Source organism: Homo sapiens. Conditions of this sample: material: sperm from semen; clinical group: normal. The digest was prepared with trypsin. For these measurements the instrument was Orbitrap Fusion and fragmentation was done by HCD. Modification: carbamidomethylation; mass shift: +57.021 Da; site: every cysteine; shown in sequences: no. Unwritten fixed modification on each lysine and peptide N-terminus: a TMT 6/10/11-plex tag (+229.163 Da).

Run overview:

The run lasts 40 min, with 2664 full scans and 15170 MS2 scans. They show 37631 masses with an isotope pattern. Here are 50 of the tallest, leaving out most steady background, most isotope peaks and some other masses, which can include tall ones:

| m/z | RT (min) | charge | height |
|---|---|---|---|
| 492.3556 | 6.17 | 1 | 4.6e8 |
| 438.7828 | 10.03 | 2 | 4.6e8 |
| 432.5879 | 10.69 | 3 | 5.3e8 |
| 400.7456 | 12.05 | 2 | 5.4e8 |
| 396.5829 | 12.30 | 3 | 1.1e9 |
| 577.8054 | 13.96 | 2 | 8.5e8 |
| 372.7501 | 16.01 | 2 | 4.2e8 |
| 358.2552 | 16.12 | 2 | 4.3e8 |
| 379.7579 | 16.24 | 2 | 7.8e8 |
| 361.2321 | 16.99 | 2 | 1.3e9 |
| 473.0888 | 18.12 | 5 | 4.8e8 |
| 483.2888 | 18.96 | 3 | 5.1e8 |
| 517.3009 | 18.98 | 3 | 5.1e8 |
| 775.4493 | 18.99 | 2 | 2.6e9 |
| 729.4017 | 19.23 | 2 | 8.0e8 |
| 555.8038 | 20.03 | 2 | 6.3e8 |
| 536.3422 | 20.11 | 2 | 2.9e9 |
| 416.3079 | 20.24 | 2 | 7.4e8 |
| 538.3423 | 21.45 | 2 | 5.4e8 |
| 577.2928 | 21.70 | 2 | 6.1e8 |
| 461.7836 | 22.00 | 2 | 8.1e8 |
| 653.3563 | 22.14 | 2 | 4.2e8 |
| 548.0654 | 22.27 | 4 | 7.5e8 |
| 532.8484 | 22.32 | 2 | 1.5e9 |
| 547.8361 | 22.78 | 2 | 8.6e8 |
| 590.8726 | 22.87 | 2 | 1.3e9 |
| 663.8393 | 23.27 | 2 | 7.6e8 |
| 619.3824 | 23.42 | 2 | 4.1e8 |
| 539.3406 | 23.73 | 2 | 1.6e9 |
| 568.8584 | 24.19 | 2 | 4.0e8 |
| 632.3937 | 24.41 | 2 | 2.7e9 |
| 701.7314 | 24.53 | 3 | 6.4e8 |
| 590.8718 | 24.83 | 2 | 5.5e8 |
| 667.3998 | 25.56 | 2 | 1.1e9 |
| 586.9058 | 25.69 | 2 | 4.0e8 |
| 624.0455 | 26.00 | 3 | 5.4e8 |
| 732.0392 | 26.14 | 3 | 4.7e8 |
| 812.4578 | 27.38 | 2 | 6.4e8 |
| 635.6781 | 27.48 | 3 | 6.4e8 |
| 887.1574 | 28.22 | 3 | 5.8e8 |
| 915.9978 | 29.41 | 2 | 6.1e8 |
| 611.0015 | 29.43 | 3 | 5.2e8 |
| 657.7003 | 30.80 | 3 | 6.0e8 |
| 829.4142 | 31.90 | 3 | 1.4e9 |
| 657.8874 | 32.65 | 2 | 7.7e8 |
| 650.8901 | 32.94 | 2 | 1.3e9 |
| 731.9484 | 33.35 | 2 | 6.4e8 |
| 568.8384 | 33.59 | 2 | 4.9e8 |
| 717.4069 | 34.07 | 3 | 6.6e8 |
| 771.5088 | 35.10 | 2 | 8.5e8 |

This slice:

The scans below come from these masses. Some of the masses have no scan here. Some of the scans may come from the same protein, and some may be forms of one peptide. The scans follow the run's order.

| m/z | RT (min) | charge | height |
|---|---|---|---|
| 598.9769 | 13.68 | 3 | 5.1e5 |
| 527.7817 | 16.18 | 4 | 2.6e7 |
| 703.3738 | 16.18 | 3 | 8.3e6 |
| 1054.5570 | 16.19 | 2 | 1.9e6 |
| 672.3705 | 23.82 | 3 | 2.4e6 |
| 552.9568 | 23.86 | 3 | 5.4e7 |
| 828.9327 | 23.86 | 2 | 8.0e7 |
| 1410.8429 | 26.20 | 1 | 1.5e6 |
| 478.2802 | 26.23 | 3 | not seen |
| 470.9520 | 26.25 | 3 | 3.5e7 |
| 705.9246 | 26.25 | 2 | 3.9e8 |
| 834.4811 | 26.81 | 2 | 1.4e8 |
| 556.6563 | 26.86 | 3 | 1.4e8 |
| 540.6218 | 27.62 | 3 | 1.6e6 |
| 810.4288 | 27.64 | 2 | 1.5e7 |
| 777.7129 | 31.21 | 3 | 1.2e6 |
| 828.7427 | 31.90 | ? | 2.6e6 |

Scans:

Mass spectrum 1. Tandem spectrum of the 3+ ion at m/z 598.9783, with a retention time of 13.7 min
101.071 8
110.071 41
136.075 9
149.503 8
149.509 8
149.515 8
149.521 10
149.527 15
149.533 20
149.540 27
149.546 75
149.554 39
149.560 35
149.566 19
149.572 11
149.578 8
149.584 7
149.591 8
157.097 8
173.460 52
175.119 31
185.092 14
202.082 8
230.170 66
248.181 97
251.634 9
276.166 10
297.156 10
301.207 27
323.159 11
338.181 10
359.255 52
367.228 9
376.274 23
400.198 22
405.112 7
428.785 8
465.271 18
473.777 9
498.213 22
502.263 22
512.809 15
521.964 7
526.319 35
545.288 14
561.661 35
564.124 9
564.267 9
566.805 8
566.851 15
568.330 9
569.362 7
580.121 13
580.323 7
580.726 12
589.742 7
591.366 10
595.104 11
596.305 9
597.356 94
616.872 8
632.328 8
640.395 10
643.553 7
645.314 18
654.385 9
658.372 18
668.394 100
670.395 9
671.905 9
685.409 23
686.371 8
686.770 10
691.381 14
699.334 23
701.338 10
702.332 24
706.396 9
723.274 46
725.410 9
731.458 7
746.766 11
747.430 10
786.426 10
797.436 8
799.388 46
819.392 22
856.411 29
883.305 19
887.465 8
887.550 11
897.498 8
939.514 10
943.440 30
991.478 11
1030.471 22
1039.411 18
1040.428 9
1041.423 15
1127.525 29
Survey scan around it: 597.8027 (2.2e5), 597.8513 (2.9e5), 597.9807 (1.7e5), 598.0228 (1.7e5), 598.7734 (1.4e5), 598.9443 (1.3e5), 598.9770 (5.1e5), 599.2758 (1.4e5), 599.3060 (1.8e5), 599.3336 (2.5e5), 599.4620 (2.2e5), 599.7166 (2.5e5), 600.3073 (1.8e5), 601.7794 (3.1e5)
Peak assignments:
| m/z | ion |
|---|---|
| 175.119 | y1 |
| 230.170 | intact tag |
| 297.156 | int PGAA |
| 301.207 | b1 |
| 323.159 | y6^2+ |
| 400.198 | y8^2+ |
| 526.319 | b4 |
| 564.267 | y12^2+ |
| 569.362 | a5 |
| 597.356 | b5 |
| 640.395 | a6 |
| 645.314 | y6 |
| 668.394 | b6 |
| 699.334 | y16^2+ |
| 702.332 | y7 |
| 747.430 | b7-18 |
| 799.388 | y8 |
| 856.411 | y9 |
| 939.514 | b9 |
| 943.440 | y10 |
| 1030.471 | y11 |
| 1127.525 | y12 |
Candidates:
1. APGAAAPSSGPGPCAAAR (near certain)

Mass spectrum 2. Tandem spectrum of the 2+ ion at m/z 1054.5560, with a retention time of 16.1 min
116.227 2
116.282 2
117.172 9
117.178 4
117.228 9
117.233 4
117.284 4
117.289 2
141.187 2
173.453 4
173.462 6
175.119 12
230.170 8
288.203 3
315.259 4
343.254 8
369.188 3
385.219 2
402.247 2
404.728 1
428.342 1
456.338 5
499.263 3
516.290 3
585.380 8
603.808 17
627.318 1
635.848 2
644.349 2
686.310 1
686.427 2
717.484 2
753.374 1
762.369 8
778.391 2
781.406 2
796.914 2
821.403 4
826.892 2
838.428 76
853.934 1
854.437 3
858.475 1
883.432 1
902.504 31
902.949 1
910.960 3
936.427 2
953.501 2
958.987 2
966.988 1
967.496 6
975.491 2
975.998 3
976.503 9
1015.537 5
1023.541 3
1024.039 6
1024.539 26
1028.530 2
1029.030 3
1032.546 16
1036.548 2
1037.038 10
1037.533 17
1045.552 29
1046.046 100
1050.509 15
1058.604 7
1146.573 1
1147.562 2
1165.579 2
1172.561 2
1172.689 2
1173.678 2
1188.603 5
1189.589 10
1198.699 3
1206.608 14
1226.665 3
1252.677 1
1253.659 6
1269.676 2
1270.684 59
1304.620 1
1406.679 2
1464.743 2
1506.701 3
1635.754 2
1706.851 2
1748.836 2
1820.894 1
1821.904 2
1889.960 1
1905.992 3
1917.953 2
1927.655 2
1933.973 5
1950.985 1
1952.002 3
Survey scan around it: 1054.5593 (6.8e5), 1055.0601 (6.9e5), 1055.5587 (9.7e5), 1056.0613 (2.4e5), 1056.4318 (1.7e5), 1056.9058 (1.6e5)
Peak assignments:
| m/z | ion |
|---|---|
| 175.119 | y1 |
| 230.170 | intact tag |
| 288.203 | y2 |
| 315.259 | a1 |
| 343.254 | b1 |
| 369.188 | int DRP |
| 385.219 | y3-17 |
| 402.247 | y3 |
| 428.342 | a2 |
| 456.338 | b2 |
| 499.263 | y4-17 |
| 516.290 | y4 |
| 585.380 | b3 |
| 603.808 | y10^2+ |
| 627.318 | y5-17 |
| 635.848 | b9^2+ |
| 644.349 | y5 |
| 686.427 | b4 |
| 762.369 | y13^2+ |
| 781.406 | y6 |
| 796.914 | b12^2+ |
| 821.403 | y7-17 |
| 826.892 | y14^2+ |
| 838.428 | y7 |
| 853.934 | b13^2+ |
| 854.437 | b13^2+ iso1 |
| 883.432 | y15^2+ |
| 902.504 | b6 |
| 910.960 | b14^2+ |
| 936.427 | y8-17 |
| 958.987 | b15-17^2+ |
| 967.496 | b15^2+ |
| 1045.552 | precursor-18^2+ |
| 1046.046 | precursor-17^2+ |
| 1050.509 | y9 |
| 1058.604 | b7 |
| 1188.603 | y10-18 |
| 1189.589 | y10-17 |
| 1206.608 | y10 |
| 1252.677 | b9-18 |
| 1253.659 | b9-17 |
| 1270.684 | b9 |
| 1304.620 | y11-17 |
| 1506.701 | y13-17 |
| 1635.754 | y14-17 |
| 1706.851 | b13 |
| 1748.836 | y15-17 |
| 1820.894 | b14 |
| 1821.904 | b14 iso1 |
| 1905.992 | a15 |
| 1933.973 | b15 |
Candidates:
1. LLETTDRPDGHQNNLR (near certain)

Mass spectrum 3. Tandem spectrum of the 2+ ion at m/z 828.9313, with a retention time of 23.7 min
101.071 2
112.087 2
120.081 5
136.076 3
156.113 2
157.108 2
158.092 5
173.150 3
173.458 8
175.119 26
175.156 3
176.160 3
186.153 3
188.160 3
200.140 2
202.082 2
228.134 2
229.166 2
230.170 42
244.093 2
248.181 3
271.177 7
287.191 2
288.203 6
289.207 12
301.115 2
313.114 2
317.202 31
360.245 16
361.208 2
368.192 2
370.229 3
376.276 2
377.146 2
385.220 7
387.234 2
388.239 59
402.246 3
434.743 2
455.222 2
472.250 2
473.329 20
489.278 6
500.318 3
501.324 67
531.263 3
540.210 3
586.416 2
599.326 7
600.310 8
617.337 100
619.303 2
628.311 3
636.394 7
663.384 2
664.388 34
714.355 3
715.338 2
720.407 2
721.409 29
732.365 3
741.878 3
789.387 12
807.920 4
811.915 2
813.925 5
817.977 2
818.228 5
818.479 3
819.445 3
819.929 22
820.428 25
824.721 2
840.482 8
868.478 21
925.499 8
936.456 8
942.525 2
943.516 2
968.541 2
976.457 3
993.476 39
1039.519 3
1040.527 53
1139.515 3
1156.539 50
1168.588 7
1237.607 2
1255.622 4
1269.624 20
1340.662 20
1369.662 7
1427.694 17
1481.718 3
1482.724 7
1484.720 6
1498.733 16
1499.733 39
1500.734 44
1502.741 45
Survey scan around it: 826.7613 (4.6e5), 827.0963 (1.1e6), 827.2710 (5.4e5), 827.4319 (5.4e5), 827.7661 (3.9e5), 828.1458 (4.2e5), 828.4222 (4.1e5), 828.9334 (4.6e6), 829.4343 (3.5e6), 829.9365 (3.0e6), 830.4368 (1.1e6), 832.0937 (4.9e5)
Peak assignments:
| m/z | ion |
|---|---|
| 101.071 | imm. Q |
| 112.087 | imm. R-17 |
| 120.081 | imm. F |
| 136.076 | imm. Y |
| 157.108 | y1-18 |
| 158.092 | y1-17 |
| 175.119 | y1 |
| 200.140 | int NL-28 |
| 202.082 | int SN |
| 228.134 | int NL |
| 230.170 | intact tag |
| 244.093 | int DQ |
| 271.177 | y2-17 |
| 288.203 | y2 |
| 289.207 | a1 |
| 301.115 | int GDQ |
| 317.202 | b1 |
| 360.245 | a2 |
| 370.229 | b2-18 |
| 377.146 | int GFGD |
| 385.220 | y3-17 |
| 388.239 | b2 |
| 402.246 | y3 |
| 472.250 | y4-17 |
| 473.329 | a3 |
| 489.278 | y4 |
| 501.324 | b3 |
| 599.326 | y5-18 |
| 600.310 | y5-17 |
| 617.337 | y5 |
| 636.394 | a4 |
| 664.388 | b4 |
| 714.355 | y6-18 |
| 715.338 | y6-17 |
| 721.409 | b5 |
| 732.365 | y6 |
| 789.387 | y7 |
| 819.929 | precursor-18^2+ |
| 820.428 | precursor-18^2+ iso1 |
| 840.482 | a6 |
| 868.478 | b6 |
| 925.499 | b7 |
| 936.456 | y8 |
| 976.457 | y9-17 |
| 993.476 | y9 |
| 1040.527 | b8 |
| 1139.515 | y10-17 |
| 1156.539 | y10 |
| 1168.588 | b9 |
| 1237.607 | b10-18 |
| 1255.622 | b10 |
| 1269.624 | y11 |
| 1340.662 | y12 |
| 1369.662 | b11 |
Candidates:
1. SAIYGFGDQSNLR (near certain)

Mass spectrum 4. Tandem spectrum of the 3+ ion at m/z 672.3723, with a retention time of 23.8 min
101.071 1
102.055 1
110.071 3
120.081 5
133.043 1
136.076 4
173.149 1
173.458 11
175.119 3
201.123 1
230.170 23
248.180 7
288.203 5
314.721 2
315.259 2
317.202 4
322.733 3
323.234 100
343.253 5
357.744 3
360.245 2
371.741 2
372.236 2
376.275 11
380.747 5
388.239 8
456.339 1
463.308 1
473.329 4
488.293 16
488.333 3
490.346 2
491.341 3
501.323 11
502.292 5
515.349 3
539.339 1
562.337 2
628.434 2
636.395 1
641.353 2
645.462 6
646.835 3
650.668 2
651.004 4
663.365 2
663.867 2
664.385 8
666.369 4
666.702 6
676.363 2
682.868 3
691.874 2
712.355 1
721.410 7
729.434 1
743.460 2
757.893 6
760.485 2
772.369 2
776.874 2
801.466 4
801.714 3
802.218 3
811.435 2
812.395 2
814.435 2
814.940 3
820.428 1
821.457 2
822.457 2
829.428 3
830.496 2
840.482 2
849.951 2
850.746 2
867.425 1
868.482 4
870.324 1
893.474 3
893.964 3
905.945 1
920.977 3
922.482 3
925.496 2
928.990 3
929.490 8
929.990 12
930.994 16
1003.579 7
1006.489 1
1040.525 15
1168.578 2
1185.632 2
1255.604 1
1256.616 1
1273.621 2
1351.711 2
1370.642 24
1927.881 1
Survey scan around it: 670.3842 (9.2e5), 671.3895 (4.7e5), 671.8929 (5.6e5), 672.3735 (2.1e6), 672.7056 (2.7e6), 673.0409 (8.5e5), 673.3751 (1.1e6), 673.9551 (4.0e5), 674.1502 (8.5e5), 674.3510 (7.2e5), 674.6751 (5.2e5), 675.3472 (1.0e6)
Relative to scan 3, this peptide measures about 358.25 Da heavier. Recurring here: that scan's b3, b4, b5, b6, b7, b8, b9 and b10. Moved by the same mass: scan 3's y3 to 760.485 (y4 here), y9 to 1351.711 (y10 here).
Peak assignments:
| m/z | ion |
|---|---|
| 101.071 | imm. Q |
| 120.081 | imm. F |
| 136.076 | imm. Y |
| 230.170 | intact tag |
| 314.721 | y3-17^2+ |
| 317.202 | b1 |
| 323.234 | y3^2+ |
| 360.245 | a2 |
| 372.236 | y4-17^2+ |
| 376.275 | y1 |
| 380.747 | y4^2+ |
| 388.239 | b2 |
| 473.329 | a3 |
| 488.293 | y6^2+ |
| 501.323 | b3 |
| 515.349 | y2-17 |
| 628.434 | y3-17 |
| 636.395 | a4 |
| 645.462 | y3 |
| 664.385 | b4 |
| 666.369 | precursor-18^3+ |
| 666.702 | precursor-18^3+ iso1 |
| 676.363 | y10^2+ |
| 721.410 | b5 |
| 743.460 | y4-17 |
| 757.893 | y11^2+ |
| 760.485 | y4 |
| 814.435 | y12^2+ |
| 814.940 | y12^2+ iso1 |
| 830.496 | y5-17 |
| 840.482 | a6 |
| 849.951 | y13^2+ |
| 868.482 | b6 |
| 925.496 | b7 |
| 1040.525 | b8 |
| 1168.578 | b9 |
| 1255.604 | b10 |
| 1256.616 | b10 iso1 |
| 1351.711 | y10 |
| 1370.642 | b11 |
Candidates:
1. SAIYGFGDQSN(deam)LRK (near certain)

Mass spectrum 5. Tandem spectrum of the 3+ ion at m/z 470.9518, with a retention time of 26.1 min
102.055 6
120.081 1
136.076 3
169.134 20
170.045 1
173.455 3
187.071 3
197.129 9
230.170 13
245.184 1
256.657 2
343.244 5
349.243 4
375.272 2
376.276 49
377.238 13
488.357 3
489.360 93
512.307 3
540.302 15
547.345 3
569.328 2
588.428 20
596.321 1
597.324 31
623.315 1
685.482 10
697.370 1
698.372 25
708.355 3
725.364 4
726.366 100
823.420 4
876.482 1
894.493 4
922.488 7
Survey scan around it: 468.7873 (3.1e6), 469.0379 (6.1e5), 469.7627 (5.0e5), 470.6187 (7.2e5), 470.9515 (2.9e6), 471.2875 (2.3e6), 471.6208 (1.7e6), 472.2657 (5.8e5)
Peak assignments:
| m/z | ion |
|---|---|
| 102.055 | imm. E |
| 120.081 | imm. F |
| 136.076 | imm. Y |
| 169.134 | int PV-28 |
| 187.071 | int GE |
| 197.129 | int PV |
| 230.170 | intact tag |
| 245.184 | y2^2+ |
| 343.244 | y4^2+ |
| 349.243 | a1 |
| 376.276 | y1 |
| 377.238 | b1 |
| 489.360 | y2 |
| 512.307 | a2 |
| 540.302 | b2 |
| 569.328 | a3 |
| 588.428 | y3 |
| 597.324 | b3 |
| 685.482 | y4 |
| 698.372 | a4 |
| 708.355 | b4-18 |
| 726.366 | b4 |
| 823.420 | b5 |
| 894.493 | a6 |
| 922.488 | b6 |
Candidates:
1. FYGEPVIK (near certain)

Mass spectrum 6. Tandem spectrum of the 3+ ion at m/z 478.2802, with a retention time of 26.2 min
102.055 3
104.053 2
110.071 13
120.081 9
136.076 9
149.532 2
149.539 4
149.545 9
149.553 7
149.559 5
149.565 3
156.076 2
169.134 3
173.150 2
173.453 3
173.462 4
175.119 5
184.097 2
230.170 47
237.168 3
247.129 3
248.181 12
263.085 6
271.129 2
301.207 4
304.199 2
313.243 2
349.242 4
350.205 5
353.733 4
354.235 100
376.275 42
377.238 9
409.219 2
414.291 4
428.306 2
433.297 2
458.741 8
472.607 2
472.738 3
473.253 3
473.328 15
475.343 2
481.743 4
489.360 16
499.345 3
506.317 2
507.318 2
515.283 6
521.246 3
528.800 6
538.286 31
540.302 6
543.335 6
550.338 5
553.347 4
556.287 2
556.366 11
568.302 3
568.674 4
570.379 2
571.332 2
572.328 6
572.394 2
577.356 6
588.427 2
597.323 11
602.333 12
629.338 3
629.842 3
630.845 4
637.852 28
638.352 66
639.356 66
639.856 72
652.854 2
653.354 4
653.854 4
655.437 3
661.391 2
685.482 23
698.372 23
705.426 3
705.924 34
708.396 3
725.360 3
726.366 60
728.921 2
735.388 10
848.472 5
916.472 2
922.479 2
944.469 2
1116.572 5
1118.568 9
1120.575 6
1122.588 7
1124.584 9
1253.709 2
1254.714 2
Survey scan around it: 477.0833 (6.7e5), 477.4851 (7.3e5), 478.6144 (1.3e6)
Peak assignments:
| m/z | ion |
|---|---|
| 120.081 | imm. F |
| 136.076 | imm. Y |
| 230.170 | intact tag |
| 349.242 | a1 |
| 376.275 | y1 |
| 377.238 | b1 |
| 472.607 | precursor-17^3+ |
| 489.360 | y2 |
| 528.800 | y7^2+ |
| 540.302 | b2 |
| 588.427 | y3 |
| 597.323 | b3 |
| 685.482 | y4 |
| 916.472 | a6 |
| 944.469 | b6 |
Candidates:
1. FYGEPVIK + a sodium ion in place of a proton (+21.982 Da) (site open) (toss-up)

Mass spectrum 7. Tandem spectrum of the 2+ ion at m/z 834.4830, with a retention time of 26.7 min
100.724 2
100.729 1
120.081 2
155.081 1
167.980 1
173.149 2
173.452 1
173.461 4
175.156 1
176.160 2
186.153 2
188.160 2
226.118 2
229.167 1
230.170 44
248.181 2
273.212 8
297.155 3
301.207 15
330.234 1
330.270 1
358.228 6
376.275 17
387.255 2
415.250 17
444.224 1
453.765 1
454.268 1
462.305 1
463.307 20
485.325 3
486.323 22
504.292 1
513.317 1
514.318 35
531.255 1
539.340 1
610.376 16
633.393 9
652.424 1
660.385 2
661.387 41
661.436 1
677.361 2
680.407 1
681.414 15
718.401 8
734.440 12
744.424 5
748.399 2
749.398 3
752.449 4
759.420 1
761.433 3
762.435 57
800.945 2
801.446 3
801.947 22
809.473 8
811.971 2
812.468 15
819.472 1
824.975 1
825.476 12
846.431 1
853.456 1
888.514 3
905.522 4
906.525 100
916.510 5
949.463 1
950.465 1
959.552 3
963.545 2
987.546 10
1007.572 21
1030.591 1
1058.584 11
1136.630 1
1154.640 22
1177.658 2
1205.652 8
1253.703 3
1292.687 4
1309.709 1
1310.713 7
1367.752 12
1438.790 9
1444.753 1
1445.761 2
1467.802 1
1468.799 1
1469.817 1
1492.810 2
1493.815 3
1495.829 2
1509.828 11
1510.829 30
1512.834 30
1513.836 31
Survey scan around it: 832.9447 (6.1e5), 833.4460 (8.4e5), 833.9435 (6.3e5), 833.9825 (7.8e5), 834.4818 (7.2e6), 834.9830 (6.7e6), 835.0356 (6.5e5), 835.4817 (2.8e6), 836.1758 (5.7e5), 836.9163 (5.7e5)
Peak assignments:
| m/z | ion |
|---|---|
| 120.081 | imm. F |
| 155.081 | int PG |
| 226.118 | int PGA |
| 230.170 | intact tag |
| 273.212 | a1 |
| 297.155 | int PGAA |
| 301.207 | b1 |
| 330.234 | a2 |
| 358.228 | b2 |
| 376.275 | y1 |
| 387.255 | a3 |
| 415.250 | b3 |
| 444.224 | int PGAAF |
| 453.765 | y7^2+ |
| 463.307 | y2 |
| 486.323 | a4 |
| 504.292 | y8^2+ |
| 514.318 | b4 |
| 531.255 | int PGAAFS |
| 610.376 | y3 |
| 633.393 | a5 |
| 661.387 | b5 |
| 681.414 | y4 |
| 734.440 | y5-18 |
| 744.424 | b6-18 |
| 752.449 | y5 |
| 762.435 | b6 |
| 809.473 | y6 |
| 825.476 | precursor-18^2+ |
| 888.514 | y7-18 |
| 906.525 | y7 |
| 916.510 | b8 |
| 959.552 | a9 |
| 987.546 | b9 |
| 1007.572 | y8 |
| 1030.591 | a10 |
| 1058.584 | b10 |
| 1136.630 | y9-18 |
| 1154.640 | y9 |
| 1177.658 | a11 |
| 1205.652 | b11 |
| 1253.703 | y10 |
| 1292.687 | b12 |
| 1367.752 | y12 |
Candidates:
1. AGGVFTPGAAFSK (near certain)

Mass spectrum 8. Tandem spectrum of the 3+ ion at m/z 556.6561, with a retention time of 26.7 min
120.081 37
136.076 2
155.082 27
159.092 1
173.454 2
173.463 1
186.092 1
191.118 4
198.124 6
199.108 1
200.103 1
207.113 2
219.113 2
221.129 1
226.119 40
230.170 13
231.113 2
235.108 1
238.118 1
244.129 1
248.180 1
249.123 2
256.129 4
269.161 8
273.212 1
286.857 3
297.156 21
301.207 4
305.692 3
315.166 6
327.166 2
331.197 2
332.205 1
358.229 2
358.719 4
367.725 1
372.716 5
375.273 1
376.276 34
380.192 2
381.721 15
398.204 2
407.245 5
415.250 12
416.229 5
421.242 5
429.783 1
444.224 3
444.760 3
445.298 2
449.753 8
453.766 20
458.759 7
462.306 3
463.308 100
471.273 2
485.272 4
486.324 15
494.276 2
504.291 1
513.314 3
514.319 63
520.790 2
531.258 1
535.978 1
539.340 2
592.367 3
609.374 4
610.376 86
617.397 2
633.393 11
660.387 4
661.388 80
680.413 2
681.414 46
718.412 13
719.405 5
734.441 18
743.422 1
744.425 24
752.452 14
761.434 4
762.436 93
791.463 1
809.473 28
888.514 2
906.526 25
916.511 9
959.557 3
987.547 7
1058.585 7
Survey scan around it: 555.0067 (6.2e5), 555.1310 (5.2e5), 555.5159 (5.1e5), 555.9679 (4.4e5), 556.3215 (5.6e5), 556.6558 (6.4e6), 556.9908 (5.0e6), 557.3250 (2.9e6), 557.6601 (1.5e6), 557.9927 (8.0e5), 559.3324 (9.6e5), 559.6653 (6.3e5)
Same neutral mass as scan 7, in a different charge state and at about the same time. Shared peaks include scan 7's y2, y3, y4, y5, y6, y7, y7^2+ and y8^2+.
Peak assignments:
| m/z | ion |
|---|---|
| 120.081 | imm. F |
| 155.082 | int PG |
| 191.118 | int AF-28 |
| 199.108 | int TP |
| 200.103 | int GAA |
| 207.113 | int FS-28 |
| 219.113 | int AF |
| 221.129 | int FT-28 |
| 226.119 | int PGA |
| 230.170 | intact tag |
| 231.113 | int FT-18 |
| 235.108 | int FS |
| 238.118 | int TPG-18 |
| 249.123 | int FT |
| 256.129 | int TPG |
| 273.212 | a1 |
| 297.156 | int PGAA |
| 301.207 | b1 |
| 305.692 | y3^2+ |
| 327.166 | int TPGA |
| 332.205 | y4-18^2+ |
| 358.229 | b2 |
| 367.725 | y5-18^2+ |
| 376.276 | y1 |
| 415.250 | b3 |
| 444.224 | int PGAAF |
| 444.760 | y7-18^2+ |
| 445.298 | y2-18 |
| 453.766 | y7^2+ |
| 463.308 | y2 |
| 486.324 | a4 |
| 504.291 | y8^2+ |
| 514.319 | b4 |
| 531.258 | int PGAAFS |
| 592.367 | y3-18 |
| 610.376 | y3 |
| 633.393 | a5 |
| 661.388 | b5 |
| 681.414 | y4 |
| 734.441 | y5-18 |
| 744.425 | b6-18 |
| 752.452 | y5 |
| 762.436 | b6 |
| 791.463 | y6-18 |
| 809.473 | y6 |
| 888.514 | y7-18 |
| 906.526 | y7 |
| 916.511 | b8 |
| 959.557 | a9 |
| 987.547 | b9 |
| 1058.585 | b10 |
Candidates:
1. AGGVFTPGAAFSK (near certain)

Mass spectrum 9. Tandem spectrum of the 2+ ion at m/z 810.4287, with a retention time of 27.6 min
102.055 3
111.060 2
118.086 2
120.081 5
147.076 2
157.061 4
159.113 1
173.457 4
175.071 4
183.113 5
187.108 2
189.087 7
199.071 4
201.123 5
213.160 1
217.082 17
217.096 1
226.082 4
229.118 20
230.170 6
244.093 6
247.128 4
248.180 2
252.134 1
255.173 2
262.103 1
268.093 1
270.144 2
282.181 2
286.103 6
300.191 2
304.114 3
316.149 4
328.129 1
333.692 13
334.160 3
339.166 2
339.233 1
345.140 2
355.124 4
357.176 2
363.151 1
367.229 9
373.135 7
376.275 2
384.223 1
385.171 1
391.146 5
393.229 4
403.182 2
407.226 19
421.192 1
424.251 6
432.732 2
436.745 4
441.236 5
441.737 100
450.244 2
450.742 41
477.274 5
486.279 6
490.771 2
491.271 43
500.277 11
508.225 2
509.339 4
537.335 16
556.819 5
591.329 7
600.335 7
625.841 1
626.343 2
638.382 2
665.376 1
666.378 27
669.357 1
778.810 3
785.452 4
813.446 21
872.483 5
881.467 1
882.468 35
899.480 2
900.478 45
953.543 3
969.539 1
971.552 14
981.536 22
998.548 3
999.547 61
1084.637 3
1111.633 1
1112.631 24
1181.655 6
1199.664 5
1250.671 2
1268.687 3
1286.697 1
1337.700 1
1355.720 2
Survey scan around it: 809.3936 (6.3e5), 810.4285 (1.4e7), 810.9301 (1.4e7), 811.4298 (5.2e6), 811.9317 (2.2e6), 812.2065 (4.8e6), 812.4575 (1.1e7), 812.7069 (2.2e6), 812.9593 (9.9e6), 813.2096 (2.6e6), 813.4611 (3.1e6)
Peak assignments:
| m/z | ion |
|---|---|
| 102.055 | imm. E |
| 118.086 | y1 |
| 120.081 | imm. F |
| 147.076 | int SS-28 |
| 157.061 | int SS-18 |
| 159.113 | int SV-28 |
| 175.071 | int SS |
| 183.113 | int IS-18 |
| 187.108 | int SV |
| 189.087 | int SE-28 |
| 199.071 | int SE-18 |
| 201.123 | int IS |
| 213.160 | int VI |
| 217.082 | int SE |
| 229.118 | y2-18 |
| 230.170 | intact tag |
| 244.093 | int SSS-18 |
| 247.128 | y2 |
| 262.103 | int SSS |
| 282.181 | int SVI-18 |
| 286.103 | int SSE-18 |
| 300.191 | int SVI |
| 304.114 | int SSE |
| 316.149 | y3-18 |
| 334.160 | y3 |
| 339.233 | a1 |
| 367.229 | b1 |
| 391.146 | int SSSE |
| 403.182 | y4-18 |
| 421.192 | y4 |
| 424.251 | b2 |
| 441.737 | b6-18^2+ |
| 450.742 | b6^2+ |
| 491.271 | b7-18^2+ |
| 500.277 | b7^2+ |
| 508.225 | y5 |
| 509.339 | a3 |
| 537.335 | b3 |
| 556.819 | b8^2+ |
| 591.329 | b9-18^2+ |
| 600.335 | b9^2+ |
| 638.382 | a4 |
| 666.378 | b4 |
| 785.452 | a5 |
| 813.446 | b5 |
| 872.483 | a6 |
| 882.468 | b6-18 |
| 900.478 | b6 |
| 971.552 | a7 |
| 981.536 | b7-18 |
| 999.547 | b7 |
| 1084.637 | a8 |
| 1112.631 | b8 |
| 1181.655 | b9-18 |
| 1199.664 | b9 |
| 1268.687 | b10-18 |
| 1286.697 | b10 |
| 1355.720 | b11-18 |
Candidates:
1. HGIEFSVISSSEV (near certain)

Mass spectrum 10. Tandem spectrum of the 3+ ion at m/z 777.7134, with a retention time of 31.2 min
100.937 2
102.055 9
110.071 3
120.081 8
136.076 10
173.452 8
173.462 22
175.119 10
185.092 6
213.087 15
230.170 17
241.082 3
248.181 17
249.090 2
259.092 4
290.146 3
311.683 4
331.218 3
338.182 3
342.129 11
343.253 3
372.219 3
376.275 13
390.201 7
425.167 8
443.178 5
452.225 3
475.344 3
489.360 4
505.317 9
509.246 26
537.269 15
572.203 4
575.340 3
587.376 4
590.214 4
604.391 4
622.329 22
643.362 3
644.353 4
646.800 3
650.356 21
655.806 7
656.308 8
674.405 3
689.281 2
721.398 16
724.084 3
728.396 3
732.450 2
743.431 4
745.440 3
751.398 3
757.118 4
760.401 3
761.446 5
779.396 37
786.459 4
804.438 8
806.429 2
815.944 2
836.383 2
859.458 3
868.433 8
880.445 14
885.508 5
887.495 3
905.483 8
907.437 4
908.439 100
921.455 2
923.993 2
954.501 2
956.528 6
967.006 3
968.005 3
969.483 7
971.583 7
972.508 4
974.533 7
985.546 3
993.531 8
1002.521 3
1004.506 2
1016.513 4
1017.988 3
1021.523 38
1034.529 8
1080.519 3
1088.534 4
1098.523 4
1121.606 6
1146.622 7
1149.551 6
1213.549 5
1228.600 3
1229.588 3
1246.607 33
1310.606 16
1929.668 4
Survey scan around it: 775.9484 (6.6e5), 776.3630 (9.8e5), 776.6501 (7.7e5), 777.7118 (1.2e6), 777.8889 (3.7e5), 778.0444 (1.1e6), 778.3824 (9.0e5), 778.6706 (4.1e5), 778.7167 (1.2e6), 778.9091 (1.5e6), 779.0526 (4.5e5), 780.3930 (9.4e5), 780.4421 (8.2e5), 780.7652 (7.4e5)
Peak assignments:
| m/z | ion |
|---|---|
| 102.055 | imm. E |
| 120.081 | imm. F |
| 136.076 | imm. Y |
| 175.119 | y1 |
| 185.092 | int PD-28 |
| 213.087 | int PD |
| 230.170 | intact tag |
| 241.082 | int EE-18 |
| 249.090 | int TM(ox) |
| 259.092 | int EE |
| 338.182 | y2 |
| 342.129 | int PDE |
| 390.201 | b1 |
| 443.178 | int PDET |
| 452.225 | y3 |
| 509.246 | y4 |
| 537.269 | b2 |
| 590.214 | int PDETM(ox) |
| 622.329 | y5 |
| 646.800 | y11-18^2+ |
| 650.356 | b3 |
| 655.806 | y11^2+ |
| 656.308 | y11^2+ iso1 |
| 689.281 | int PDETM(ox)V |
| 721.398 | y6 |
| 751.398 | a4 |
| 779.396 | b4 |
| 804.438 | y7-64 |
| 868.433 | y7 |
| 880.445 | a5 |
| 905.483 | y8-64 |
| 908.439 | b5 |
| 969.483 | y8 |
| 993.531 | a6 |
| 1021.523 | b6 |
| 1034.529 | y9-64 |
| 1080.519 | y9-18 |
| 1098.523 | y9 |
| 1149.551 | y10-64 |
| 1213.549 | y10 |
| 1246.607 | y11-64 |
| 1310.606 | y11 |
Candidates:
1. CFIEEIPDETM(ox)VIGNYR (near certain)
Likely interfering peptide: LQSLDTSFLEQGDVTTPTSEQVEK [z=4] - y1 376.275, y2 505.317, y3 604.391, y4 732.450, b5 786.459, b7 974.533, b8 1121.606, y8 1146.622

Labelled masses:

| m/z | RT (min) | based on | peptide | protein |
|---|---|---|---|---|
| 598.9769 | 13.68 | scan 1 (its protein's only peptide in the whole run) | APGAAAPSSGPGPCAAAR | PREX1 (rests on one peptide) |
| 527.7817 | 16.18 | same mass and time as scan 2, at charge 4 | LLETTDRPDGHQNNLR | KPNB1 |
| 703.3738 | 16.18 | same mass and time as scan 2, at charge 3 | LLETTDRPDGHQNNLR | KPNB1 |
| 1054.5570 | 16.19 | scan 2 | LLETTDRPDGHQNNLR | KPNB1 |
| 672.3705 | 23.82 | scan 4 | SAIYGFGDQSN(deam)LRK | SCCPDH |
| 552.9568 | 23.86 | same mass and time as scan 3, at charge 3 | SAIYGFGDQSNLR | SCCPDH |
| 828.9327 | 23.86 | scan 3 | SAIYGFGDQSNLR | SCCPDH |
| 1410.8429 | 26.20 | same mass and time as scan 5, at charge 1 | FYGEPVIK | SCCPDH |
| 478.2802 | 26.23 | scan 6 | FYGEPVIK with a sodium ion in place of a proton (+21.982 Da) (unlocalised) (only a guess) | SCCPDH, if the peptide is right |
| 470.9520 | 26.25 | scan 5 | FYGEPVIK | SCCPDH |
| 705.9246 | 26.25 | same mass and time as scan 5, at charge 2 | FYGEPVIK | SCCPDH |
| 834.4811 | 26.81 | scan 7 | AGGVFTPGAAFSK | SCCPDH |
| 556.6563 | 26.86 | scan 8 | AGGVFTPGAAFSK | SCCPDH |
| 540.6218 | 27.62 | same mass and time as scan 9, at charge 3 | HGIEFSVISSSEV | SCCPDH |
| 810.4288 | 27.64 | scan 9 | HGIEFSVISSSEV | SCCPDH |
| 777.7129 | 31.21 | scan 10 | CFIEEIPDETM(ox)VIGNYR | TMED9 (or a close relative) |
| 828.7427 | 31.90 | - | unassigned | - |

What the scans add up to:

- Scans 3, 4, 5, 7, 8 and 9: 5 peptides of Saccharopine dehydrogenase-like oxidoreductase (SCCPDH, Q8NBX0). These scans cover residues 104-111, 199-212, 395-407 and 417-429 of its 429 residues. Scan 6 may belong here too.